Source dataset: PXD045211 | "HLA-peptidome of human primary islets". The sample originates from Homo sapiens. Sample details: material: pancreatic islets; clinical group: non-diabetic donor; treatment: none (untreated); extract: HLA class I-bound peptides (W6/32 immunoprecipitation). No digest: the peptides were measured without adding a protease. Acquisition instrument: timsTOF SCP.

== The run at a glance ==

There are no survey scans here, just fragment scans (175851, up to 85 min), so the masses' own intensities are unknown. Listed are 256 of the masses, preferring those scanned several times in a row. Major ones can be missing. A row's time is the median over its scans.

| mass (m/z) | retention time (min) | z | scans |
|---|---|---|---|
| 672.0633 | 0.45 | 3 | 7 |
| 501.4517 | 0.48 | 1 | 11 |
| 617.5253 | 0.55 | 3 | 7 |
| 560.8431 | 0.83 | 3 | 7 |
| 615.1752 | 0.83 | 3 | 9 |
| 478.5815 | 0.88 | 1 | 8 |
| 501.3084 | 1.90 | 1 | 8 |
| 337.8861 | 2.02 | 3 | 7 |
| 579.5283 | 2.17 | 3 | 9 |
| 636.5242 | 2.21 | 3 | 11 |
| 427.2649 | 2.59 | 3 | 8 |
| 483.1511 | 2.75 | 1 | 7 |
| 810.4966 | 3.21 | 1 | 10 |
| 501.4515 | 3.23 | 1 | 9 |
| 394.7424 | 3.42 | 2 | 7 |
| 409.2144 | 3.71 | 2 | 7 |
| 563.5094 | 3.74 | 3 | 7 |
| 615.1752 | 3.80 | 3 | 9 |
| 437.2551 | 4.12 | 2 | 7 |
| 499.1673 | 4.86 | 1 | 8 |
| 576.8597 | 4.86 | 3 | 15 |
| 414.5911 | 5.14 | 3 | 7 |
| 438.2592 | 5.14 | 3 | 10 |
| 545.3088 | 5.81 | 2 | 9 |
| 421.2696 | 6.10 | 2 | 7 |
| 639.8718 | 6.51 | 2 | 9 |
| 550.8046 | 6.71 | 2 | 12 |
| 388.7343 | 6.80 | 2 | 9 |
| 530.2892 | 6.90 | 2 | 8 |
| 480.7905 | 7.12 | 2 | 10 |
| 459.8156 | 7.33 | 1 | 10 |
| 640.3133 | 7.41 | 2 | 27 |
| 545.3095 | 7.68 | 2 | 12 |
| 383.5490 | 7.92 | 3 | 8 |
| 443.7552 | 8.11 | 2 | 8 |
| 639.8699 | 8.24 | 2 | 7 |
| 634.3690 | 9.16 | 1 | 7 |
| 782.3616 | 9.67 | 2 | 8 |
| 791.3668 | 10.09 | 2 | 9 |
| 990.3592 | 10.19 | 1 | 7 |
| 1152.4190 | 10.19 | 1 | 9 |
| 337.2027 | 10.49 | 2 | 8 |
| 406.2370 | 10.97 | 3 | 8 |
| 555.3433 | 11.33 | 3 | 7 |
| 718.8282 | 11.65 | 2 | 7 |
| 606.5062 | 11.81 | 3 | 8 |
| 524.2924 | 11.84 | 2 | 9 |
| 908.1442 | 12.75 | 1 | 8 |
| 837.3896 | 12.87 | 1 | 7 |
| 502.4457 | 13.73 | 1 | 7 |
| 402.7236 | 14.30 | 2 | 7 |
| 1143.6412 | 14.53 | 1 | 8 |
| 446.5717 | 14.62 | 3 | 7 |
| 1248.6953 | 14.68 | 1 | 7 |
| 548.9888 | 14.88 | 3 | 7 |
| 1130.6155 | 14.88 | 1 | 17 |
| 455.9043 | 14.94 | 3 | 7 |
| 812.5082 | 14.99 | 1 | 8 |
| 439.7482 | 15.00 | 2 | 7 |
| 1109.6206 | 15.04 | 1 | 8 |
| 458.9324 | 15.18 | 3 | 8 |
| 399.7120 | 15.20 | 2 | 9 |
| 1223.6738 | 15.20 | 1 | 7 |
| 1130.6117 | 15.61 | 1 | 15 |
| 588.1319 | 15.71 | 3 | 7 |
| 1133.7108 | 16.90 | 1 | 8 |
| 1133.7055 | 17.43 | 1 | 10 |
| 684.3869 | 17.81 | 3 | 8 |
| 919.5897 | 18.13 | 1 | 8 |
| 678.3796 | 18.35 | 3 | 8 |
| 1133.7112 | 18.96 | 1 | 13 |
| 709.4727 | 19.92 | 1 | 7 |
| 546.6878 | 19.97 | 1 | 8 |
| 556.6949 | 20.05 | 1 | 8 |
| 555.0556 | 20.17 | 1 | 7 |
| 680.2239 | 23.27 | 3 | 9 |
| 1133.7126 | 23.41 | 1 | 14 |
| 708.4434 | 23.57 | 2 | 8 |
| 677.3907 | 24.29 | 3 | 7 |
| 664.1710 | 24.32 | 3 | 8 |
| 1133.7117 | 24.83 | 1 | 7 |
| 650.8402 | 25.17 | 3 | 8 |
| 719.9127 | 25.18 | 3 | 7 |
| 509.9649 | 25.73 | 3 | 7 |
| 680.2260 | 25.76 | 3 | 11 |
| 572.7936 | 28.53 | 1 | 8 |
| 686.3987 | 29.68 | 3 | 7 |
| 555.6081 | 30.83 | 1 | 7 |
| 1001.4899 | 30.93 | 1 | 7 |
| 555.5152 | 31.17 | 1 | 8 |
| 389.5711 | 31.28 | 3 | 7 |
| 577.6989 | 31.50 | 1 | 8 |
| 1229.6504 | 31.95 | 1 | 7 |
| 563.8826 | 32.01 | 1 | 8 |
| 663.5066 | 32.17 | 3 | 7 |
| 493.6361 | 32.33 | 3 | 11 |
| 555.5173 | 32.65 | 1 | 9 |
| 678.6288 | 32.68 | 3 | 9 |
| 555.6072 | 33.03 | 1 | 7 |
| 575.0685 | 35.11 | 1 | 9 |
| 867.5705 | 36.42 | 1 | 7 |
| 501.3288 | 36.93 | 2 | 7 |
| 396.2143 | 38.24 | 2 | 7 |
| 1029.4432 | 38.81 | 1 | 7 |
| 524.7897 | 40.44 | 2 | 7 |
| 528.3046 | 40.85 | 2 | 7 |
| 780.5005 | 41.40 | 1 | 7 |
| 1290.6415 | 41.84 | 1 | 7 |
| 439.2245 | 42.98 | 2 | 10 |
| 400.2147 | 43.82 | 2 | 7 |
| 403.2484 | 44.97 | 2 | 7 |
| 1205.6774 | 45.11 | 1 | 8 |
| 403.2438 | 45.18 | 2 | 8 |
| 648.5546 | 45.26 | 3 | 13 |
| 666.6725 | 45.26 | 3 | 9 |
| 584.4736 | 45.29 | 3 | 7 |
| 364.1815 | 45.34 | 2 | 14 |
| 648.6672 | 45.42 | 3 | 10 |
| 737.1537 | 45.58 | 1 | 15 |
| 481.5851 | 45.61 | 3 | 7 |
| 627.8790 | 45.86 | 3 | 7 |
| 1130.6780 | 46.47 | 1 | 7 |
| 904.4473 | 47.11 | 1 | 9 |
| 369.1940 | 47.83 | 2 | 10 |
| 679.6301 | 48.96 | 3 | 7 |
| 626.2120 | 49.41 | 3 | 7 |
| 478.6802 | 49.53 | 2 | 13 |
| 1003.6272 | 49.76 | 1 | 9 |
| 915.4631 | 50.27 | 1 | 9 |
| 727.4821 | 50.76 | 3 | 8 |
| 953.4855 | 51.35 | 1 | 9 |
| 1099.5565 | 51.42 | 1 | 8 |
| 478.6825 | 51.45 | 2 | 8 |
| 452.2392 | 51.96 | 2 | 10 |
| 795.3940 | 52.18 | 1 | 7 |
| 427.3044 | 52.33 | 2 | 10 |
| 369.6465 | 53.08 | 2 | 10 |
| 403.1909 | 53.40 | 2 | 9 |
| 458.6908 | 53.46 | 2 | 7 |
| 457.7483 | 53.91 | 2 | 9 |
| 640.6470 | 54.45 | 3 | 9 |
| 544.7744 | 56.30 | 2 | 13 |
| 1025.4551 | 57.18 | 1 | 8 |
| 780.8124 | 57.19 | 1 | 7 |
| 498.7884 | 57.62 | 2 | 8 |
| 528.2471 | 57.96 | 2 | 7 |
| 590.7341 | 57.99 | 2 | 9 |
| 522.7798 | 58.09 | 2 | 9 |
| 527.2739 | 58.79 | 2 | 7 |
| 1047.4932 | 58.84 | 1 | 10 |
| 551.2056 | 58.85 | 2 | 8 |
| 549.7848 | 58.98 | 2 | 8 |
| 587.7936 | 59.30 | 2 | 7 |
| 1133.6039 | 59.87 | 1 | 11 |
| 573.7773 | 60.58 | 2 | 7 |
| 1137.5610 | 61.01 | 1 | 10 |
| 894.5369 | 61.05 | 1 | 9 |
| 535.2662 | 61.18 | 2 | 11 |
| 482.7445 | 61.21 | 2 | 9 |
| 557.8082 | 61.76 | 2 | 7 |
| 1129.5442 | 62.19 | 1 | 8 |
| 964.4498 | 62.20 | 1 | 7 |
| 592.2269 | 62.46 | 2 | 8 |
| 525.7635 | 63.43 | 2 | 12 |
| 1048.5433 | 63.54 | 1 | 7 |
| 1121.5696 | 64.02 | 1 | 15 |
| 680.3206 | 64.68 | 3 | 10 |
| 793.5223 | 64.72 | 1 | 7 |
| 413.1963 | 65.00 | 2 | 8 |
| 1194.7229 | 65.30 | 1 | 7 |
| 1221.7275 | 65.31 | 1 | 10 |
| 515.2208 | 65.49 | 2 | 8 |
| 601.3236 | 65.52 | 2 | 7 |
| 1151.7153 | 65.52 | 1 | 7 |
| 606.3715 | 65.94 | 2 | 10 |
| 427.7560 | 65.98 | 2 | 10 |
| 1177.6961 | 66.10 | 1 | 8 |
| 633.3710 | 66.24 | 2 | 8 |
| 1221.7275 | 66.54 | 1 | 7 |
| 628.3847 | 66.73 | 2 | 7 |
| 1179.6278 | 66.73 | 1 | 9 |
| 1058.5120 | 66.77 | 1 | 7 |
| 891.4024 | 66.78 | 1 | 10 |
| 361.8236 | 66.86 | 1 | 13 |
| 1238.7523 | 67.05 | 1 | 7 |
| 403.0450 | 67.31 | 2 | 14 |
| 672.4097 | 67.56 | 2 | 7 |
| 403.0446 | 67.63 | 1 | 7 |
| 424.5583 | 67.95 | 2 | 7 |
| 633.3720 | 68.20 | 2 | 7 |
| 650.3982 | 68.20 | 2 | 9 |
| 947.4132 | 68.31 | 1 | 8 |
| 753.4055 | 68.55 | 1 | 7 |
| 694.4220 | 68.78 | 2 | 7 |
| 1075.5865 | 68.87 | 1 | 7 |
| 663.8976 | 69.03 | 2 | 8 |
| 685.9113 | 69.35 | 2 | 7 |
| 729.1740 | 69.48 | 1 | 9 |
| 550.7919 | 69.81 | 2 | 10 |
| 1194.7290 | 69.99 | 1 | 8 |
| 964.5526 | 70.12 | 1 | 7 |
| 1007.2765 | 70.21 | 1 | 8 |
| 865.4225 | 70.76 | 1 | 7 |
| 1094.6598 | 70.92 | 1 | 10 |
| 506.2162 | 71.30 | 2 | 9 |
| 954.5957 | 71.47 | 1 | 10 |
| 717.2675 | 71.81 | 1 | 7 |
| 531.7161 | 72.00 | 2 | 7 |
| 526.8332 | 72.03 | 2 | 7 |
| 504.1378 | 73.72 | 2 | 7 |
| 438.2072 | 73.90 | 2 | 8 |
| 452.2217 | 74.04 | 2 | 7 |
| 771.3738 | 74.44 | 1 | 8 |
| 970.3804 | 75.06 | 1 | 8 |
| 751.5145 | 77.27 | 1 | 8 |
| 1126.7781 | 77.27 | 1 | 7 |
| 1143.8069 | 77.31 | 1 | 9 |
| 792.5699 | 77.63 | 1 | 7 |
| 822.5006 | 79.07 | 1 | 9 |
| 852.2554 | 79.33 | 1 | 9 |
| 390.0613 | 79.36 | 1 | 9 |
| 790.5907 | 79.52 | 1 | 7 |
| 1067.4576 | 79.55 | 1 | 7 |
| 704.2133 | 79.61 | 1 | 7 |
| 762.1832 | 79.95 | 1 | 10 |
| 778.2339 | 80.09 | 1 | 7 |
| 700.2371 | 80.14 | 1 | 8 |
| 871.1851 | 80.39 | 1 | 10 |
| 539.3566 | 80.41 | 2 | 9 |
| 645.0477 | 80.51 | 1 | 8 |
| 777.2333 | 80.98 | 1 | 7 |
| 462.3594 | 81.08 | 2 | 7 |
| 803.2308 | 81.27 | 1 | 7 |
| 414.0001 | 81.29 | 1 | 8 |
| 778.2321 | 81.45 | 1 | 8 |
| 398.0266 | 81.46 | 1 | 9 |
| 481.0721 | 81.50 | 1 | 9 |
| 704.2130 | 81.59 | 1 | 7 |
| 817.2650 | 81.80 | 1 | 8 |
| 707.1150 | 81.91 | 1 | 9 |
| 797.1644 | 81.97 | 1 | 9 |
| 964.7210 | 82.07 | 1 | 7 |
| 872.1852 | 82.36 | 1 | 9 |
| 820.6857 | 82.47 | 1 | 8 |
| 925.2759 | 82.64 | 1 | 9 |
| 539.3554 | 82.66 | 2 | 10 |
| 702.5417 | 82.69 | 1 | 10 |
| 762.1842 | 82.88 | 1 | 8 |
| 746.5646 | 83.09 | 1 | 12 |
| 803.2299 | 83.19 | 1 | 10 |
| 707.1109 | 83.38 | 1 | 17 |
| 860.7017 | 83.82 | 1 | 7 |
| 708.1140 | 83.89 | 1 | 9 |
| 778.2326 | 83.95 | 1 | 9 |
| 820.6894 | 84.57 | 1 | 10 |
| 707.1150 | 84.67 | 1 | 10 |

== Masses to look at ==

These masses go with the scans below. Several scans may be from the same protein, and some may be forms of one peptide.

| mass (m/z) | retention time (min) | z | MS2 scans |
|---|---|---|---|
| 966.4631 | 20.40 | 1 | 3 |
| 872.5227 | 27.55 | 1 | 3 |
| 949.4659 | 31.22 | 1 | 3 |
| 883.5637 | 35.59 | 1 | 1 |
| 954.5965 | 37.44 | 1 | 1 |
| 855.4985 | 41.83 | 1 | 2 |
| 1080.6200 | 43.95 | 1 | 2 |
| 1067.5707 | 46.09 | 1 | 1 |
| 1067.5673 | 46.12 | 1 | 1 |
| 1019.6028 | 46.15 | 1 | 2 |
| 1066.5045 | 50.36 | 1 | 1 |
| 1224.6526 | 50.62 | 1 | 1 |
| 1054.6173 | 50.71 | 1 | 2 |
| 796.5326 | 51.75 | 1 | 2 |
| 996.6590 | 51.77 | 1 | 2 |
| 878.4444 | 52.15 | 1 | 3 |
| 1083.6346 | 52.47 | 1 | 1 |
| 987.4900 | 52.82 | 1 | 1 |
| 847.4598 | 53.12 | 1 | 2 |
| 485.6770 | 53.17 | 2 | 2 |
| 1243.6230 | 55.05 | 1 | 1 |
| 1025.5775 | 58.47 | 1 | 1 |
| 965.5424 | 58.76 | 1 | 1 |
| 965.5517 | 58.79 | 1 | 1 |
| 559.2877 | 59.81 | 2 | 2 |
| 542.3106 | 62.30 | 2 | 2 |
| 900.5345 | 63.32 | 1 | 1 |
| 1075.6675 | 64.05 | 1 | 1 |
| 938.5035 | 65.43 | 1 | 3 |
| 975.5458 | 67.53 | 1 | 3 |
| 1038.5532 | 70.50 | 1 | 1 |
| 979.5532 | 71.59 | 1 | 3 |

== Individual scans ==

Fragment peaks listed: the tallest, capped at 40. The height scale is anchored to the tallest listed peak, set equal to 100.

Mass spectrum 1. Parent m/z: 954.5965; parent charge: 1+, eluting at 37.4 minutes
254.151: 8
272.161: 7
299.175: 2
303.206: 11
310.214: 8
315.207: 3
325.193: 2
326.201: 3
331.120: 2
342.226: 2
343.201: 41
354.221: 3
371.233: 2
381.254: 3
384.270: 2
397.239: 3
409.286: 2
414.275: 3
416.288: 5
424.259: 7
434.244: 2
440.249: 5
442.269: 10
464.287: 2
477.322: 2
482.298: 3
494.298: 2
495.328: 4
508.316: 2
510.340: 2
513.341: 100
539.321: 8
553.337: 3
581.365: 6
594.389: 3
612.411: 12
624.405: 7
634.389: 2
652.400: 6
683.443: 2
Candidate: ATVAVPLVGK, probability 99%
Assigned peaks: y5 = 513.341, b4 = 343.201, y6 = 612.411, y3 = 303.206, b5 = 442.269, b6 = 539.321, internal VPL = 310.214, b3 = 272.161, a7 = 624.405, b5-H2O = 424.259, b7 = 652.400, y4 = 416.288, internal AVPL = 381.254, a4 = 315.207, a5 = 414.275, b7-H2O = 634.389, internal VPLV = 409.286, y7 = 683.443, internal TVAV = 371.233

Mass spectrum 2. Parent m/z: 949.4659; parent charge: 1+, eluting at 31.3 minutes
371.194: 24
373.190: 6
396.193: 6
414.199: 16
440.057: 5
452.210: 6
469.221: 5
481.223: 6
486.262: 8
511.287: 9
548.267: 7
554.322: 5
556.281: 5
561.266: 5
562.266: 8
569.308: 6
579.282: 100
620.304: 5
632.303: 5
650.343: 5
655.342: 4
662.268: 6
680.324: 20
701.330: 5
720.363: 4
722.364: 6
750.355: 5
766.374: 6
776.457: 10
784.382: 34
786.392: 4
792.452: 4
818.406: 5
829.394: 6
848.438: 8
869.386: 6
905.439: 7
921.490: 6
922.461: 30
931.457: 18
Candidate: TPATPTSQF, probability 99%
Assigned peaks: y5 = 579.282, b8 = 784.382, b4 = 371.194, y6 = 680.324, precursor-H2O = 931.457, internal PTSQ = 414.199, y8 = 848.438, y5-NH3 = 562.266, b8-H2O = 766.374, b6 = 569.308, y5-H2O = 561.266

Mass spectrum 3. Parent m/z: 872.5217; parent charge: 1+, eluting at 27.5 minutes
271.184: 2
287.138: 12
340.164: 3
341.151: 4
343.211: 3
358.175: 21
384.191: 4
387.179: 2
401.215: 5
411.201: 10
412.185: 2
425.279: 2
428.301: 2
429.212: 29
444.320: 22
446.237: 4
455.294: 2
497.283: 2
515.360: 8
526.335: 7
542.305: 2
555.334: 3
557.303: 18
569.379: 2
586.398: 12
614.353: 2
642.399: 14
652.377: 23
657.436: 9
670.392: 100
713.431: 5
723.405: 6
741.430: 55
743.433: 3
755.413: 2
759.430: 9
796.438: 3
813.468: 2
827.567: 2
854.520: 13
Candidate: SQAAAKLAL, probability 99%
Assigned peaks: b7 = 670.392, b8 = 741.430, b5 = 429.212, b7-H2O = 652.377, y4 = 444.320, b4 = 358.175, b6 = 557.303, a7 = 642.399, precursor-H2O = 854.520, b3 = 287.138, y6 = 586.398, b5-H2O = 411.201, y7 = 657.436, y5 = 515.360, a5 = 401.215, a8 = 713.431, b4-NH3 = 341.151, b4-H2O = 340.164, b5-NH3 = 412.185, y6-NH3 = 569.379

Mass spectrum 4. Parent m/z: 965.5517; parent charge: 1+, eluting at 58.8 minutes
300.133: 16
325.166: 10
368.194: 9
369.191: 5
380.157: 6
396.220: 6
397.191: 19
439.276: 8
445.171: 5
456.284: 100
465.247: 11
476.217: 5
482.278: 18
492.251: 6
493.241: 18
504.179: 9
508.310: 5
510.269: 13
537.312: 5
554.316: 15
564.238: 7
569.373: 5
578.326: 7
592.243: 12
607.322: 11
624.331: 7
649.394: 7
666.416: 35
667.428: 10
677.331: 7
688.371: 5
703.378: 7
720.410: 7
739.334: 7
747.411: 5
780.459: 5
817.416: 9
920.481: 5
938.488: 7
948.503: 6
Candidate: GQNPLPLNL, probability 99%
Assigned peaks: y4 = 456.284, y6 = 666.416, b4 = 397.191, a5 = 482.278, b5-NH3 = 493.241, b3 = 300.133, b5 = 510.269, b6 = 607.322, y6 M+1 = 667.428, b8-NH3 = 817.416, b7-NH3 = 703.378, b7 = 720.410, y6-NH3 = 649.394, precursor-NH3 = 948.503, b4-NH3 = 380.157, b5-H2O = 492.251, y5 = 569.373, a4 = 369.191, y7 = 780.459

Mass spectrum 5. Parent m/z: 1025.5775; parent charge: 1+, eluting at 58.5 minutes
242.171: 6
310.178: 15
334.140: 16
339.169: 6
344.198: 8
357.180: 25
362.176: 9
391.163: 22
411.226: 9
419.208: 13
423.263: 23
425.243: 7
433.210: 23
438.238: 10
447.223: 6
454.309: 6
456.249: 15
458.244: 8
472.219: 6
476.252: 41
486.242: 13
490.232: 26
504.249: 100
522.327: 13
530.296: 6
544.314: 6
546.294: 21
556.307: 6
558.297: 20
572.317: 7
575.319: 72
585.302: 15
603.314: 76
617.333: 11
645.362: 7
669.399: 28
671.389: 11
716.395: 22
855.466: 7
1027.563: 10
Candidate: GIADFVLKY, probability 99%
Assigned peaks: b5 = 504.249, b6 = 603.314, a6 = 575.319, a5 = 476.252, y5 = 669.399, b4 = 357.180, y3 = 423.263, internal ADFV = 433.210, b7 = 716.395, internal ADF = 334.140, y2 = 310.178, b6-H2O = 585.302, b5-H2O = 486.242, y4 = 522.327, internal DFV = 362.176, y7 = 855.466, b4-H2O = 339.169, internal IADF = 447.223

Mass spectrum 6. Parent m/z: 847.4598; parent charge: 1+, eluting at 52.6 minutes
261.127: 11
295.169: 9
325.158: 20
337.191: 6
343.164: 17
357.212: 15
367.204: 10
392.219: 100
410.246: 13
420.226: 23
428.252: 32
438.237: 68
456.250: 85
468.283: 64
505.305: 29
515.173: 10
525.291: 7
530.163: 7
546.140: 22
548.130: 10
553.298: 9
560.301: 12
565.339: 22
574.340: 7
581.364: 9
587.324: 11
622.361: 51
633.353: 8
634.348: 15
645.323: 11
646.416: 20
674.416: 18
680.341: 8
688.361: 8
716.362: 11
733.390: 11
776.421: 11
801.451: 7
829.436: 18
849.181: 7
Candidate: APSSLPYL, probability 95%
Assigned peaks: y3 = 392.219, b5 = 456.250, b5-H2O = 438.237, a5 = 428.252, y4 = 505.305, b4-H2O = 325.158, precursor-H2O = 829.436, b4 = 343.164, b7 = 716.362, internal PY = 261.127, internal PSSLPY = 645.323, y7 = 776.421, b6 = 553.298, y2 = 295.169, a7 = 688.361

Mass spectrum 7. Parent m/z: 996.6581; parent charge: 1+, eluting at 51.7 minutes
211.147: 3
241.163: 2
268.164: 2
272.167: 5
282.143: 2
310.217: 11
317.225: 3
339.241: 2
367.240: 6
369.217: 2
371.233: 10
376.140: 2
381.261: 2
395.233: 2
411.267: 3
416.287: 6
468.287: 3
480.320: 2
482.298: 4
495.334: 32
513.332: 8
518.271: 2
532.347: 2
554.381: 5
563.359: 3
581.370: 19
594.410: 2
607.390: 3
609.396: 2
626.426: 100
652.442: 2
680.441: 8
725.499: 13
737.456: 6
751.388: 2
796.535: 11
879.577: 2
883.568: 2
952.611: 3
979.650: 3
Candidate: TVAVPLVGKL, probability 99%
Assigned peaks: y6 = 626.426, internal PLVGK = 495.334, b6 = 581.370, y7 = 725.499, internal VPL = 310.217, y8 = 796.535, b4 = 371.233, b7 = 680.441, internal VAVP = 367.240, b8 = 737.456, y4 = 416.287, b3 = 272.167, b5 = 468.287, y3 = 317.225, b6-H2O = 563.359, internal PL = 211.147, internal AVP = 268.164, y6-NH3 = 609.396, a7 = 652.442

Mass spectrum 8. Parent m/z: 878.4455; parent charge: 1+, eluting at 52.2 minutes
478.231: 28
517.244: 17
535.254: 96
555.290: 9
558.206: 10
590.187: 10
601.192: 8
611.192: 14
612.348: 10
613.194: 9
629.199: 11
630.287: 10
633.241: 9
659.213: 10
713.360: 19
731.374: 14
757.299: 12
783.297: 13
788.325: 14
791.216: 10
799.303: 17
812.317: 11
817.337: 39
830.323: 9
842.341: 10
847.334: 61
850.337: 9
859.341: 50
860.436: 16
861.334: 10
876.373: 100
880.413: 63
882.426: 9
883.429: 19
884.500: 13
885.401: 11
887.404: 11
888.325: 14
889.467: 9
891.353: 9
Candidate: FPVGPGTGF, probability 99%
Assigned peaks: y6 = 535.254, y5 = 478.231, b8 = 713.360, y6-H2O = 517.244, precursor-H2O = 860.436, y8 = 731.374, b6 = 555.290

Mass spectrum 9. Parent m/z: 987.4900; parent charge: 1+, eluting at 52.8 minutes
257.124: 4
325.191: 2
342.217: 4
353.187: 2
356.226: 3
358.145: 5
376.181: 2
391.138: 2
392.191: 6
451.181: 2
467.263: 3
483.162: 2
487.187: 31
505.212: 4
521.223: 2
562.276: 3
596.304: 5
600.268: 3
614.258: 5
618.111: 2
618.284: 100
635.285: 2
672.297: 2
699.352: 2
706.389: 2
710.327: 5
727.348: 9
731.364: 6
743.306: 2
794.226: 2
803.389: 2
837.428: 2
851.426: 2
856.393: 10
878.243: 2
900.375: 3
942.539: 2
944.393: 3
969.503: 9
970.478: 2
Candidate: GQALPEMEI, probability 99%
Assigned peaks: y5 = 618.284, internal PEME = 487.187, b8 = 856.393, b7 = 727.348, y3 = 392.191, y6 = 731.364, internal PEM = 358.145, b6 = 596.304, b7-NH3 = 710.327, b3 = 257.124, b5 = 467.263, y5-H2O = 600.268, b4-NH3 = 353.187, precursor-NH3 = 970.478, y4 = 521.223, a7 = 699.352

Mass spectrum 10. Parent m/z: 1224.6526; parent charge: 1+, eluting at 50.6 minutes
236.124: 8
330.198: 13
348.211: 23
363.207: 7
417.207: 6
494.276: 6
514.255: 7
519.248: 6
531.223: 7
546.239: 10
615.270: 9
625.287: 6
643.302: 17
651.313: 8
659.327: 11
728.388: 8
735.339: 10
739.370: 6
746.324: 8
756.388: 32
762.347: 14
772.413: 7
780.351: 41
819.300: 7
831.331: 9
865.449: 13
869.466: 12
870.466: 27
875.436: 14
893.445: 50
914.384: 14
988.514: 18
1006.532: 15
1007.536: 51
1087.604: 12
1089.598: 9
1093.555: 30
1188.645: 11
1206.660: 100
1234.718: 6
Candidate: HPISSEELLSL, probability 99%
Assigned peaks: precursor-H2O = 1206.660, b8 = 893.445, b7 = 780.351, b10 = 1093.555, b3 = 348.211, b9-H2O = 988.514, internal PISSEE = 643.302, b9 = 1006.532, b8-H2O = 875.436, b7-H2O = 762.347, a8 = 865.449, y10 = 1087.604, b6 = 651.313, internal PISSE = 514.255, y7-H2O = 772.413, internal ISSE = 417.207

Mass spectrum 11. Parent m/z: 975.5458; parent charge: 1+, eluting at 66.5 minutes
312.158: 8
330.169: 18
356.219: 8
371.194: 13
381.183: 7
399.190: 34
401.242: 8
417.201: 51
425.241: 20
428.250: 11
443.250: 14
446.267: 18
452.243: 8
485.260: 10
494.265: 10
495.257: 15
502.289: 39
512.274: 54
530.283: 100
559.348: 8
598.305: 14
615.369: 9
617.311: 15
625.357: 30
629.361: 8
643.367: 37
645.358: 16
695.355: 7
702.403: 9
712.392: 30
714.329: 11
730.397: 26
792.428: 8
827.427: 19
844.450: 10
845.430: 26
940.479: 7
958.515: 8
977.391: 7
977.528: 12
Candidate: SLSEILSNI, probability 85%; alternatively SLSEILNSI, probability 10%
Assigned peaks for the leading candidate: b5 = 530.283, b5-H2O = 512.274, b4 = 417.201, a5 = 502.289, b6 = 643.367, b4-H2O = 399.190, b7-H2O = 712.392, b6-H2O = 625.357, b7 = 730.397, b8-NH3 = 827.427, internal LSE = 330.169, y4 = 446.267, internal LSEI = 443.250, y4-H2O = 428.250, b8 = 844.450, a7 = 702.403, a6 = 615.369, precursor-NH3 = 958.515, internal LSE-H2O = 312.158, y5 = 559.348, internal EIL = 356.219

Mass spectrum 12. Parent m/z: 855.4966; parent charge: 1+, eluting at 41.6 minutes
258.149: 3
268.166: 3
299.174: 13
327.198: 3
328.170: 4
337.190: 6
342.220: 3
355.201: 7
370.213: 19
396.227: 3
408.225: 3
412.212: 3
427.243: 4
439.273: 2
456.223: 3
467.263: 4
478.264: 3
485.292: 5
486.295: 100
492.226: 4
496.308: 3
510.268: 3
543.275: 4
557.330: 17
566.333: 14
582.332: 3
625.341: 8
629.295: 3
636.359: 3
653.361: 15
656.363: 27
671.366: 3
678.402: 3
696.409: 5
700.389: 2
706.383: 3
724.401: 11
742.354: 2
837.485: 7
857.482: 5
Candidate: AQVAPVSAL, probability 99%
Assigned peaks: y5 = 486.295, b4 = 370.213, y6 = 557.330, b7 = 653.361, b6 = 566.333, b3 = 299.174, b8 = 724.401, internal APVS = 355.201, precursor-H2O = 837.485, a8 = 696.409, b5 = 467.263, internal QVAP = 396.227, internal VAP = 268.166, a4 = 342.220, b8-H2O = 706.383, internal VSA = 258.149, a5 = 439.273

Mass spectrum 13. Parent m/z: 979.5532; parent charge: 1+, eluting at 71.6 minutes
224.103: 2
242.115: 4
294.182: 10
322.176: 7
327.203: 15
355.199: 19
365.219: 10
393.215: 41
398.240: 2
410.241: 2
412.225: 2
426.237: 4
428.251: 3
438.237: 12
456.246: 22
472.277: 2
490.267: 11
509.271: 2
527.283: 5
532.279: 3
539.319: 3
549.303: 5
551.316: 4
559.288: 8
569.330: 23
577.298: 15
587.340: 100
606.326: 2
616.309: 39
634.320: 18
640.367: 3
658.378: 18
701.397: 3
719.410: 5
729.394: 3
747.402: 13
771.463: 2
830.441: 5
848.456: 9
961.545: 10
Candidate: (-17.03)-QPLAPSGLTL, probability 99%
Assigned peaks: y6 = 587.340, b4 = 393.215, b7-H2O = 616.309, y6-H2O = 569.330, internal PSGLT = 456.246, internal PSGL = 355.199, b7 = 634.320, y7 = 658.378, b6 = 577.298, b8 = 747.402, b5 = 490.267, a3 = 294.182, a4 = 365.219, precursor-H2O = 961.545, b9 = 848.456, b6-H2O = 559.288, b3 = 322.176, b9-H2O = 830.441, a6 = 549.303, a8 = 719.410, internal PSG = 242.115, y7-H2O = 640.367, b8-H2O = 729.394, internal PSG-H2O = 224.103, a7 = 606.326, y8 = 771.463, y5-H2O = 472.277

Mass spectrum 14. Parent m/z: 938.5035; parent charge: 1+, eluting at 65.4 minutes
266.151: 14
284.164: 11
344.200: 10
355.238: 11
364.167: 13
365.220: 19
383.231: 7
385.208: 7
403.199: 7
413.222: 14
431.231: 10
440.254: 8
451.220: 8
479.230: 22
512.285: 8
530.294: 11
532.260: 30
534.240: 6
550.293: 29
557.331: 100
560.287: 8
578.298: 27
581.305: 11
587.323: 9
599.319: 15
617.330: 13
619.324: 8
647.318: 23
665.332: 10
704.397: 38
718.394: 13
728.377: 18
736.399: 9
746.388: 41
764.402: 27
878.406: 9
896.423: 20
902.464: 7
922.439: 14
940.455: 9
Candidate: FSFPVSVGV, probability 99%
Assigned peaks: y6 = 557.331, b7-H2O = 746.388, y7 = 704.397, b5 = 578.298, b7 = 764.402, b6-H2O = 647.318, b4 = 479.230, internal PVS-H2O = 266.151, internal PVS = 284.164, internal FPV = 344.200, b6 = 665.332, internal SFPV = 431.231, a7 = 736.399, b5-H2O = 560.287, internal PVSVG = 440.254, internal PVSV = 383.231

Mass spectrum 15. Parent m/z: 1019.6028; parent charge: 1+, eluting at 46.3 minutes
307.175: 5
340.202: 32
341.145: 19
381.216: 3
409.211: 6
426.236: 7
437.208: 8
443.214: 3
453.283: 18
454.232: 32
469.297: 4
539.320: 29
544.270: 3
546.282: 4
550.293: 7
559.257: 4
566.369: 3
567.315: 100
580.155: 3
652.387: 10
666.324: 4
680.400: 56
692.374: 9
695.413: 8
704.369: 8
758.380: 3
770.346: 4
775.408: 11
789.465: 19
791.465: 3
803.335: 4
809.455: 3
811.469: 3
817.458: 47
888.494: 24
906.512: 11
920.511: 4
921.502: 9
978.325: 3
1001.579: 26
Candidate: IPNEIIHAL, probability 99%
Assigned peaks: b5 = 567.315, b6 = 680.400, b7 = 817.458, b4 = 454.232, y3 = 340.202, a5 = 539.320, precursor-H2O = 1001.579, b8 = 888.494, internal PNE = 341.145, a7 = 789.465, y4 = 453.283, y8 = 906.512, b4-NH3 = 437.208, y6 = 695.413, internal PNEIIH = 704.369, a4 = 426.236, b5-NH3 = 550.293, y7 = 809.455, y5 = 566.369

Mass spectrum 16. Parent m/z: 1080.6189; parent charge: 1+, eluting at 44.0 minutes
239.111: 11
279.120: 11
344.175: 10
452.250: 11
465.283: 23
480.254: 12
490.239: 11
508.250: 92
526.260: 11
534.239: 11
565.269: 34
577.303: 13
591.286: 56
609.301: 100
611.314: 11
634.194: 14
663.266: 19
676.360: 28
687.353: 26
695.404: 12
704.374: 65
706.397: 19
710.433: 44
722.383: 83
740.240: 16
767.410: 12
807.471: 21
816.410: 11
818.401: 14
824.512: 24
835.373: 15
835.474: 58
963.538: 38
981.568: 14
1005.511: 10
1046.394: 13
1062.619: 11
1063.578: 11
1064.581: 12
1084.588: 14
Candidate: EQIHTILQV, probability 99%
Assigned peaks: b5 = 609.301, b4 = 508.250, b6 = 722.383, b6-H2O = 704.374, b7 = 835.474, b5-H2O = 591.286, y6 = 710.433, b8 = 963.538, internal IHTI = 465.283, a7 = 807.471, a4 = 480.254, precursor-NH3 M+1 = 1064.581, precursor-NH3 = 1063.578, internal HT = 239.111, b4-H2O = 490.239, precursor-H2O = 1062.619

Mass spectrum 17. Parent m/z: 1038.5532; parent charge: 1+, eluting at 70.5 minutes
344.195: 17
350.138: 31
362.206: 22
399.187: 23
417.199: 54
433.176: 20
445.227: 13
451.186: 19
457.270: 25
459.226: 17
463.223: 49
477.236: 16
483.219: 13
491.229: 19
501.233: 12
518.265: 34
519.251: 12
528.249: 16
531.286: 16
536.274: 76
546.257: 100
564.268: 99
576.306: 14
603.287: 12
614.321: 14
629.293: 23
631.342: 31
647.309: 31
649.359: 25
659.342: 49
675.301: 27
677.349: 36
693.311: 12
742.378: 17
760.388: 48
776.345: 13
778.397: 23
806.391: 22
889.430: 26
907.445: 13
Candidate: TLSDFLTEI, probability 99%
Assigned peaks: b5-H2O = 546.257, b5 = 564.268, a5 = 536.274, b4 = 417.199, internal LSDF = 463.223, b6-H2O = 659.342, b7-H2O = 760.388, b6 = 677.349, internal SDF = 350.138, b8-H2O = 889.430, y4-H2O = 457.270, a6 = 649.359, b4-H2O = 399.187, b7 = 778.397, internal FLT = 362.206, y7-H2O = 806.391, internal FLT-H2O = 344.195, internal DFLT = 477.236, b8 = 907.445

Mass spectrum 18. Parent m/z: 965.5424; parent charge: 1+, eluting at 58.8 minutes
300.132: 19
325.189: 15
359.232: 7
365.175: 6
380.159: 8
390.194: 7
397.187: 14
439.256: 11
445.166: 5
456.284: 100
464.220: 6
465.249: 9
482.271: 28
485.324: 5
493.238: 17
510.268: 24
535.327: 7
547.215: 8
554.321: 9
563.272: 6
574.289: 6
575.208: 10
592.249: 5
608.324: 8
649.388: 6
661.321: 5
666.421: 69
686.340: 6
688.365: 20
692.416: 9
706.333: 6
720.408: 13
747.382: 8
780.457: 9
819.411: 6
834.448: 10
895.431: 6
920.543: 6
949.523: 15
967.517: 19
The same precursor as scan 4 and at about the same time. Recurring here: that scan's b3, b4, b5, b7, y4, y6 and y7.
Candidate: GQNPLPLNL, probability 99%
Assigned peaks: y4 = 456.284, y6 = 666.421, a5 = 482.271, b5 = 510.268, b3 = 300.132, b5-NH3 = 493.238, internal NPL = 325.189, b4 = 397.187, b7 = 720.408, y4-NH3 = 439.256, b8 = 834.448, a7 = 692.416, y7 = 780.457, b4-NH3 = 380.159, y3 = 359.232, internal PLPLN = 535.327, y6-NH3 = 649.388

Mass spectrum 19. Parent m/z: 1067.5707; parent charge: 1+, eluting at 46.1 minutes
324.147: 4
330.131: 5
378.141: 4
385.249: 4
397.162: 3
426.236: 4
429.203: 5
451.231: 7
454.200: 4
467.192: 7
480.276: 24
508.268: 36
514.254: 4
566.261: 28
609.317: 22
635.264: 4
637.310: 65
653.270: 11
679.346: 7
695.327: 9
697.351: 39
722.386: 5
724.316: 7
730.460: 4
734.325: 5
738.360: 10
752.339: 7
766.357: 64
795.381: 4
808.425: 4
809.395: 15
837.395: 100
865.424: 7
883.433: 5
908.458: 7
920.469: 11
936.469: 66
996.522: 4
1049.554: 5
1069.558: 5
Candidate: ALWHEEAVL, probability 99%
Assigned peaks: b7 = 837.395, b8 = 936.469, b5 = 637.310, b6 = 766.357, y6 = 697.351, b4 = 508.268, a4 = 480.276, a5 = 609.317, a7 = 809.395, a6 = 738.360, internal HEEA = 467.192, y6-H2O = 679.346, a8 = 908.458, y7-H2O = 865.424, internal EEAV = 429.203, internal EEA = 330.131, y7 = 883.433, precursor-H2O = 1049.554, internal WH = 324.147, y8 = 996.522

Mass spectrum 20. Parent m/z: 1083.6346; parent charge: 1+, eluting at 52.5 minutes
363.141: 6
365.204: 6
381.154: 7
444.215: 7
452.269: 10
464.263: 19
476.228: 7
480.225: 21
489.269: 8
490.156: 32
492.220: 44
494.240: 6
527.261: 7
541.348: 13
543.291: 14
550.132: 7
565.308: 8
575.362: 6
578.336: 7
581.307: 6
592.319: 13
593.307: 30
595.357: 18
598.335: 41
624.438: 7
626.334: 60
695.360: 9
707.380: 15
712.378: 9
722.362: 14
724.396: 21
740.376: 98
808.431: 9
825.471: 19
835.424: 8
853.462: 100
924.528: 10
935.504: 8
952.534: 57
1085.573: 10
Candidate: FLVEHNLVL, probability 99%
Assigned peaks: b7 = 853.462, b6 = 740.376, b5 = 626.334, b8 = 952.534, a5 = 598.335, y6 = 724.396, internal VEHN = 480.225, a7 = 825.471, internal HNLV = 464.263, y5 = 595.357, y6-NH3 = 707.380, b6-H2O = 722.362, a8 = 924.528, a6 = 712.378, b8-NH3 = 935.504, b4 = 489.269, y5-NH3 = 578.336, internal EHN = 381.154, internal EHNL = 494.240, internal EHN-H2O = 363.141

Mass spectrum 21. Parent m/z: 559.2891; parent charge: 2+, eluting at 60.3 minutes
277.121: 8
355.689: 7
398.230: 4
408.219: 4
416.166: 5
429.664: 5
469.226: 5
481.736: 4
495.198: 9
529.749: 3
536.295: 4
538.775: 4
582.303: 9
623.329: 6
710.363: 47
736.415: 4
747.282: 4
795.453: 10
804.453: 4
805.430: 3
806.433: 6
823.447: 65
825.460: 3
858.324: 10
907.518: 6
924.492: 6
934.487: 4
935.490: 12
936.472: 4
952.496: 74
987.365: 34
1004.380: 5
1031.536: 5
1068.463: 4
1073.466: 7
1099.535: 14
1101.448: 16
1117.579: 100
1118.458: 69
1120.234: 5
Candidate: SPFHLQLEF, probability 90%
Assigned peaks: precursor = 1117.579, b8 = 952.496, b7 = 823.447, b6 = 710.363, b8-NH3 = 935.490, a7 = 795.453, b5 = 582.303, y2-H2O = 277.121, b6^2+ = 355.689, internal PFHLQ = 623.329, b7-NH3 = 806.433, a8 = 924.492, b4 = 469.226, y4 = 536.295, internal PFHLQL = 736.415, b8-H2O = 934.487, y3 = 408.219, b7-H2O = 805.430

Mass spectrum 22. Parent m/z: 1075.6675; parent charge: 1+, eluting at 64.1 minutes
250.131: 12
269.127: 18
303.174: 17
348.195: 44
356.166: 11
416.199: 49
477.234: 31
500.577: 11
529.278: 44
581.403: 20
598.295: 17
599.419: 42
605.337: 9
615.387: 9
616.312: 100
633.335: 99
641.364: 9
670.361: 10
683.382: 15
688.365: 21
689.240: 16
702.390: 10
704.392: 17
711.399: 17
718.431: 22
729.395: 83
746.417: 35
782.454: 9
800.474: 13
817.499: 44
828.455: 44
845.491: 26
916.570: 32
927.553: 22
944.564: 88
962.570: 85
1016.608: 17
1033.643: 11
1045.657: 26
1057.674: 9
Candidate: SLFERLVVL, probability 99%
Assigned peaks: b5-NH3 = 616.312, b5 = 633.335, b8 = 944.564, b6-NH3 = 729.395, b3 = 348.195, b7-NH3 = 828.455, a7 = 817.499, y5 = 599.419, b6 = 746.417, a8 = 916.570, b4 = 477.234, b7 = 845.491, a6 = 718.431, b8-NH3 = 927.553, a5 = 605.337

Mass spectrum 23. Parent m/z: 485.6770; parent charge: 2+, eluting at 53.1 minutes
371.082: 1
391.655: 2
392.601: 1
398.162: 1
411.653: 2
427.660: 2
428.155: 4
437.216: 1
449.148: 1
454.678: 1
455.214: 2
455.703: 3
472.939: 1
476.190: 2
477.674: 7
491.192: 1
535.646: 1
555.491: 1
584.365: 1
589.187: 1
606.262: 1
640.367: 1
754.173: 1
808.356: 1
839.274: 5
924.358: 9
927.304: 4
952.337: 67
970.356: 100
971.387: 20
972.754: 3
Candidate: no reliable match

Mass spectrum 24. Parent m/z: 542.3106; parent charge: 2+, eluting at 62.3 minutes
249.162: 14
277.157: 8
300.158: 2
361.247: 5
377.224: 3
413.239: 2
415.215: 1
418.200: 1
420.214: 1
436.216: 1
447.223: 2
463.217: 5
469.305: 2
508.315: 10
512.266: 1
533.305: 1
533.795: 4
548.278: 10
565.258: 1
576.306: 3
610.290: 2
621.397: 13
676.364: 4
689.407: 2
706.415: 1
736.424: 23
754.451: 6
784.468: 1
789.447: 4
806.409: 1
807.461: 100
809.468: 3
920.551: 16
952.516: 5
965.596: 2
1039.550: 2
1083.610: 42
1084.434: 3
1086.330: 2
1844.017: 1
Candidate: YLADIFTKL, probability 99%
Assigned peaks: y7 = 807.461, precursor = 1083.610, y6 = 736.424, y8 = 920.551, a2 = 249.162, y5 = 621.397, y4 = 508.315, b2 = 277.157, b4 = 463.217, b8 = 952.516, y3 = 361.247, y7-H2O = 789.447, precursor-NH3^2+ = 533.795, internal FTK = 377.224, b5 = 576.306, internal LAD = 300.158, internal ADIF = 447.223, internal LADI = 413.239, b7-H2O = 806.409, precursor-H2O^2+ = 533.305

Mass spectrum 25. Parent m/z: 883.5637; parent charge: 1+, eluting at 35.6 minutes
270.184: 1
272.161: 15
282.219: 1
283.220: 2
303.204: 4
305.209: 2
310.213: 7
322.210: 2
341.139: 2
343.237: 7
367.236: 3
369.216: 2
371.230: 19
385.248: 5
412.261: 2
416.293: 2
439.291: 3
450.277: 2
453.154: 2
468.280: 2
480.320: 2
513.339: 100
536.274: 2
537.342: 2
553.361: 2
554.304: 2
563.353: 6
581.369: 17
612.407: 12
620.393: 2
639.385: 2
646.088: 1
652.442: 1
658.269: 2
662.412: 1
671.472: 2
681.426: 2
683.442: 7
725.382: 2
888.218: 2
Relative to scan 1, the neutral mass is about 71.03 Da lighter. Shared peaks include that scan's y3, y4, y5, y6 and y7. Moved by the same mass: scan 1's b4 to 272.161 (b3 here), b5 to 371.230 (b4 here), b6 to 468.280 (b5 here), b7 to 581.369 (b6 here).
Candidate: TVAVPLVGK, probability 99%
Assigned peaks: y5 = 513.339, b4 = 371.230, b6 = 581.369, b3 = 272.161, y6 = 612.407, y7 = 683.442, internal VPL = 310.213, a4 = 343.237, b6-H2O = 563.353, y3 = 303.204, internal VAVP = 367.236, b5-H2O = 450.277, y4 = 416.293, b5 = 468.280, b7-H2O = 662.412, internal VAV = 270.184

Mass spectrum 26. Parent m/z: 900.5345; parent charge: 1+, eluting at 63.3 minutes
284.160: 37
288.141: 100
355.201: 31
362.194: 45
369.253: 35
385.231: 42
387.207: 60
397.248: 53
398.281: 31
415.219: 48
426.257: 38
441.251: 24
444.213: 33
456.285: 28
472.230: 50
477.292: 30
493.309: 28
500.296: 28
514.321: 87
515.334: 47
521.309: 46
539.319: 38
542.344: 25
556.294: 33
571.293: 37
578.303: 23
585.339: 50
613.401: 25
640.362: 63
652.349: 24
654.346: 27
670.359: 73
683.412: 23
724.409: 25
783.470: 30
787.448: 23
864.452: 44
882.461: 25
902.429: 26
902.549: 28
Candidate: GMVVPSVLV, probability 95%
Assigned peaks: b3 = 288.141, y5 = 514.321, b7 = 670.359, b4 = 387.207, internal PSVL = 397.248, b6 = 571.293, internal VPS = 284.160, b8 = 783.470, y6 = 613.401, b7-H2O = 652.349
Apparently also in the isolation window: GPLSALTEL, charge 1, m/z 900.52; its peaks: b4 = 355.201, y3 = 362.194, b6 = 539.319, b7 = 640.362

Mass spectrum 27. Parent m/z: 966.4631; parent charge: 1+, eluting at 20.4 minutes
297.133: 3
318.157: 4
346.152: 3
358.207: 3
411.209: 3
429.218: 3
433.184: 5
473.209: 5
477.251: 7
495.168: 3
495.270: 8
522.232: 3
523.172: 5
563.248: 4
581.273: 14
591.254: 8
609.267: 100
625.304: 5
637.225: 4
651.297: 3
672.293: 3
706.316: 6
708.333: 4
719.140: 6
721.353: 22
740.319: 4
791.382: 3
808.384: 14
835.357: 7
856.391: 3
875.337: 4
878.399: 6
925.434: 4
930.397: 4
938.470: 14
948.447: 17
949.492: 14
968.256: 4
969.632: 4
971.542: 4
Candidate: ASSPEHPEL, probability 99%
Assigned peaks: b6 = 609.267, y6 = 721.353, precursor-H2O = 948.447, a6 = 581.273, y7 = 808.384, b6-H2O = 591.254, y4-H2O = 477.251, b8 = 835.357, b7 = 706.316

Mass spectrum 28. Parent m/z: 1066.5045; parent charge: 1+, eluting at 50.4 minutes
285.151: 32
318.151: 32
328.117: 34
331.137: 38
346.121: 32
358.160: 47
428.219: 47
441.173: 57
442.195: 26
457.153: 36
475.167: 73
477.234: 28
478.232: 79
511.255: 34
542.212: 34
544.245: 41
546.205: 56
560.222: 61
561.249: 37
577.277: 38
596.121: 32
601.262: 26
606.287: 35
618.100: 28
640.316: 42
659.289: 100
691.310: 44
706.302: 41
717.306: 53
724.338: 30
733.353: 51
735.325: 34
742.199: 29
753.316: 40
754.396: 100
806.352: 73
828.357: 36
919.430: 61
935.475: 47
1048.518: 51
Candidate: FLDTEEAEL, probability 98%
Assigned peaks: b7 = 806.352, internal DTEE = 475.167, y8 = 919.430, b6-H2O = 717.306, precursor-H2O = 1048.518, y6 = 691.310, b5 = 606.287, b6 = 735.325, internal DTE-H2O = 328.117, internal DTE = 346.121, b4 = 477.234

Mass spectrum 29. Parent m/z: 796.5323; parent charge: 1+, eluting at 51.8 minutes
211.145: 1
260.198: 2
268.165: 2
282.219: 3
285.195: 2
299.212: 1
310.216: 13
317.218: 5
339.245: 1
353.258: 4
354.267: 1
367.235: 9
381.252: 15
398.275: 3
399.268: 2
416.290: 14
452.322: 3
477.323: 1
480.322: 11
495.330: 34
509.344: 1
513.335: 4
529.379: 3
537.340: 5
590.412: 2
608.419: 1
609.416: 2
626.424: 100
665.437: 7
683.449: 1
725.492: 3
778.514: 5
Compared with scan 7, this peptide measures about 200.13 Da lighter. The peaks in common include scan 7's y3, y4, y6 and y7. Shifted by that mass: scan 7's b5 to 268.165 (b3 here), b6 to 381.252 (b4 here), b7 to 480.322 (b5 here), b8 to 537.340 (b6 here).
Candidate: AVPLVGKL, probability 99%
Assigned peaks: y6 = 626.424, internal PLVGK = 495.330, b4 = 381.252, y4 = 416.290, internal VPL = 310.216, b5 = 480.322, internal PLVG = 367.235, b7 = 665.437, y3 = 317.218, precursor-H2O = 778.514, b6 = 537.340, a4 = 353.258, y5 = 529.379, a5 = 452.322, y7 = 725.492, y4-H2O = 398.275, internal VGK = 285.195, y2 = 260.198, b3 = 268.165, y4-NH3 = 399.268, a6 = 509.344, a4 M+1 = 354.267, internal PL = 211.145, y3-H2O = 299.212

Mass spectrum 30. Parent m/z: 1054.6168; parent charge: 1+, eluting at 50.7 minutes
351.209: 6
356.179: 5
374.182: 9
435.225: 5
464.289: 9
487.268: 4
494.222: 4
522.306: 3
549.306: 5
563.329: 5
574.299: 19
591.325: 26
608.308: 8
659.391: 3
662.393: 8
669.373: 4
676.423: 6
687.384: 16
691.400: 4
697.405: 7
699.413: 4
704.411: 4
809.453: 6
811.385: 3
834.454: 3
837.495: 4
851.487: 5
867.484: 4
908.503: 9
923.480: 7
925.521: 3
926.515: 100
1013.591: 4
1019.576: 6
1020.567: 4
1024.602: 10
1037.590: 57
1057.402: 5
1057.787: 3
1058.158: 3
Candidate: SLFSRLFGK, probability 99%
Assigned peaks: precursor-NH3 = 1037.590, b5 = 591.325, b5-NH3 = 574.299, b6-NH3 = 687.384, b8 = 908.503, y4 = 464.289, y3 = 351.209, a6 = 676.423, b7 = 851.487, a5 = 563.329, b4 = 435.225, b6 = 704.411, b7-NH3 = 834.454

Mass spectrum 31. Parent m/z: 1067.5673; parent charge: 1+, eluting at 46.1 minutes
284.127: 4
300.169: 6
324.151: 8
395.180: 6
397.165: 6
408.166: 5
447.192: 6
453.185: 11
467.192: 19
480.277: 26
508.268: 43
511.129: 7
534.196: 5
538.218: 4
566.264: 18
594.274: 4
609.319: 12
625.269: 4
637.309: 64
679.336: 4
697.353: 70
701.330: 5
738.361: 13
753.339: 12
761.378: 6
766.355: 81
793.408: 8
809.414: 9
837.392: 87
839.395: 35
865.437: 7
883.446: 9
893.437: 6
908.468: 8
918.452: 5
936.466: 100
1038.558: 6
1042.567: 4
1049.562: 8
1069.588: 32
Same precursor as scan 19 and at about the same time. Recurring here: scan 19's b4, b5, b6, b7, b8 and y6.
Candidate: ALWHEEAVL, probability 99%
Assigned peaks: b8 = 936.466, b7 = 837.392, b6 = 766.355, y6 = 697.353, b5 = 637.309, b4 = 508.268, a4 = 480.277, internal HEEA = 467.192, a6 = 738.361, a5 = 609.319, internal WHE = 453.185, a8 = 908.468, internal WH = 324.151, internal LW = 300.169, b8-H2O = 918.452, y6-H2O = 679.336

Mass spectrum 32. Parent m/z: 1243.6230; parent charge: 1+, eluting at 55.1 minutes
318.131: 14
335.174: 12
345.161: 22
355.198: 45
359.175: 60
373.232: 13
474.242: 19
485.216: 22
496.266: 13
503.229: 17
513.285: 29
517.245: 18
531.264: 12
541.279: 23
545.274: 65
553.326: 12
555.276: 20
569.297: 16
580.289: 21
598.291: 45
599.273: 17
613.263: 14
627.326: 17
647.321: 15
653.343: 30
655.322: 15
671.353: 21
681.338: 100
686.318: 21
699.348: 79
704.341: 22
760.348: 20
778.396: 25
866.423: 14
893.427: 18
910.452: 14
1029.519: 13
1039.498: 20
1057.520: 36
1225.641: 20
Candidate: PVTGWGTPNFPA, probability 98%
Assigned peaks: b7-H2O = 681.338, b7 = 699.348, y5 = 545.274, internal PNF = 359.175, b6 = 598.291, b4 = 355.198, b10 = 1057.520, a5 = 513.285, b8-H2O = 778.396, b5 = 541.279, internal TGW = 345.161, b6-H2O = 580.289, a7 = 671.353, y7-NH3 = 686.318, b10-H2O = 1039.498, b9-NH3 = 893.427, b9 = 910.452, a10 = 1029.519

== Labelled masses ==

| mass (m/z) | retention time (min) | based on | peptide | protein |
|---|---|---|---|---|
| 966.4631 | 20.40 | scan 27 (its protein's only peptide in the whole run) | ASSPEHPEL | OTUD5 (rests on one peptide) |
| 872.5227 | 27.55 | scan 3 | SQAAAKLAL | GATAD2B |
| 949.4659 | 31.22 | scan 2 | TPATPTSQF | DUSP4 |
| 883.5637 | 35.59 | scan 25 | TVAVPLVGK | DERL1 |
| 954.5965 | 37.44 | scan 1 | ATVAVPLVGK | DERL1 |
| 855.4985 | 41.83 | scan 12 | AQVAPVSAL | TM7SF2 |
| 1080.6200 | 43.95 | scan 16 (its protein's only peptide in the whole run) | EQIHTILQV | RNF25 (rests on one peptide) |
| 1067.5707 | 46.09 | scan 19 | ALWHEEAVL | TM7SF2 |
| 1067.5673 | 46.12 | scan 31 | ALWHEEAVL | TM7SF2 |
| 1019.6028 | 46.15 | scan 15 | IPNEIIHAL | HNRNPM |
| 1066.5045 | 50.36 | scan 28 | FLDTEEAEL | UPF1 |
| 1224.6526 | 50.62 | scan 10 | HPISSEELLSL | ETS1 |
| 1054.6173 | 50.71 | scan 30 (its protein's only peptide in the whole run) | SLFSRLFGK | ARF4 (rests on one peptide) |
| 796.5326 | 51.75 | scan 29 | AVPLVGKL | DERL1 |
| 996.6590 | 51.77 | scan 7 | TVAVPLVGKL | DERL1 |
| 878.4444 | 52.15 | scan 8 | FPVGPGTGF | DERL1 |
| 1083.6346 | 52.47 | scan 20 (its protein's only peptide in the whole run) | FLVEHNLVL | KDM3A (rests on one peptide) |
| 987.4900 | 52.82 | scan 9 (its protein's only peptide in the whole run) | GQALPEMEI | TRAP1 (rests on one peptide) |
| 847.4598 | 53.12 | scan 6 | APSSLPYL | DUSP4 |
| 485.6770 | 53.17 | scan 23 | no label | - |
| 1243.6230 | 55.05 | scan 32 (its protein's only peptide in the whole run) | PVTGWGTPNFPA | TPP1 (rests on one peptide) |
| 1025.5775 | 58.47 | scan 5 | GIADFVLKY | RNFT2 |
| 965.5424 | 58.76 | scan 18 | GQNPLPLNL | NYNRIN |
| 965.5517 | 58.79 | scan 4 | GQNPLPLNL | NYNRIN |
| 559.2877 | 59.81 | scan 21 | SPFHLQLEF | - |
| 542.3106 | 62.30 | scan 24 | YLADIFTKL | ZBED5 |
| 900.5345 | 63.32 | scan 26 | GMVVPSVLV | RHBDD2 |
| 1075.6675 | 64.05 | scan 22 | SLFERLVVL | UPF1 |
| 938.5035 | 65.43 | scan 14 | FSFPVSVGV | DUSP4 |
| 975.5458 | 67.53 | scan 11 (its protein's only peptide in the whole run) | SLSEILSNI | EPC2 (rests on one peptide) |
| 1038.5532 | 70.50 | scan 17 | TLSDFLTEI | ZBED5 |
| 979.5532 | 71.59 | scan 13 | (-17.03)-QPLAPSGLTL | RHBDD2 |

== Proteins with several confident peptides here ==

- Scans 1, 7, 8, 25 and 29: 5 peptides of Derlin-1 (DERL1, Q9BUN8). These scans cover residues 21-31 and 62-70 of its 251 residues.
- Scans 2, 6 and 14: 3 peptides of Dual specificity protein phosphatase 4 (DUSP4, Q13115). These scans cover residues 356-364, 366-374 and 377-384 of its 394 residues.
- Scans 12, 19 and 31: 2 peptides of Delta(14)-sterol reductase TM7SF2 (TM7SF2, O76062). These scans cover residues 152-160 and 237-245 of its 418 residues.
- Scans 13 and 26: 2 peptides of Rhomboid domain-containing protein 2 (RHBDD2, Q6NTF9). These scans cover residues 41-50 and 159-167 of its 364 residues.
- Scans 17 and 24: 2 peptides of Zinc finger BED domain-containing protein 5 (ZBED5, Q49AG3). These scans cover residues 476-484 and 529-537 of its 693 residues.
- Scans 22 and 28: 2 peptides of Regulator of nonsense transcripts 1 (UPF1, Q92900). These scans cover residues 15-23 and 694-702 of its 1129 residues.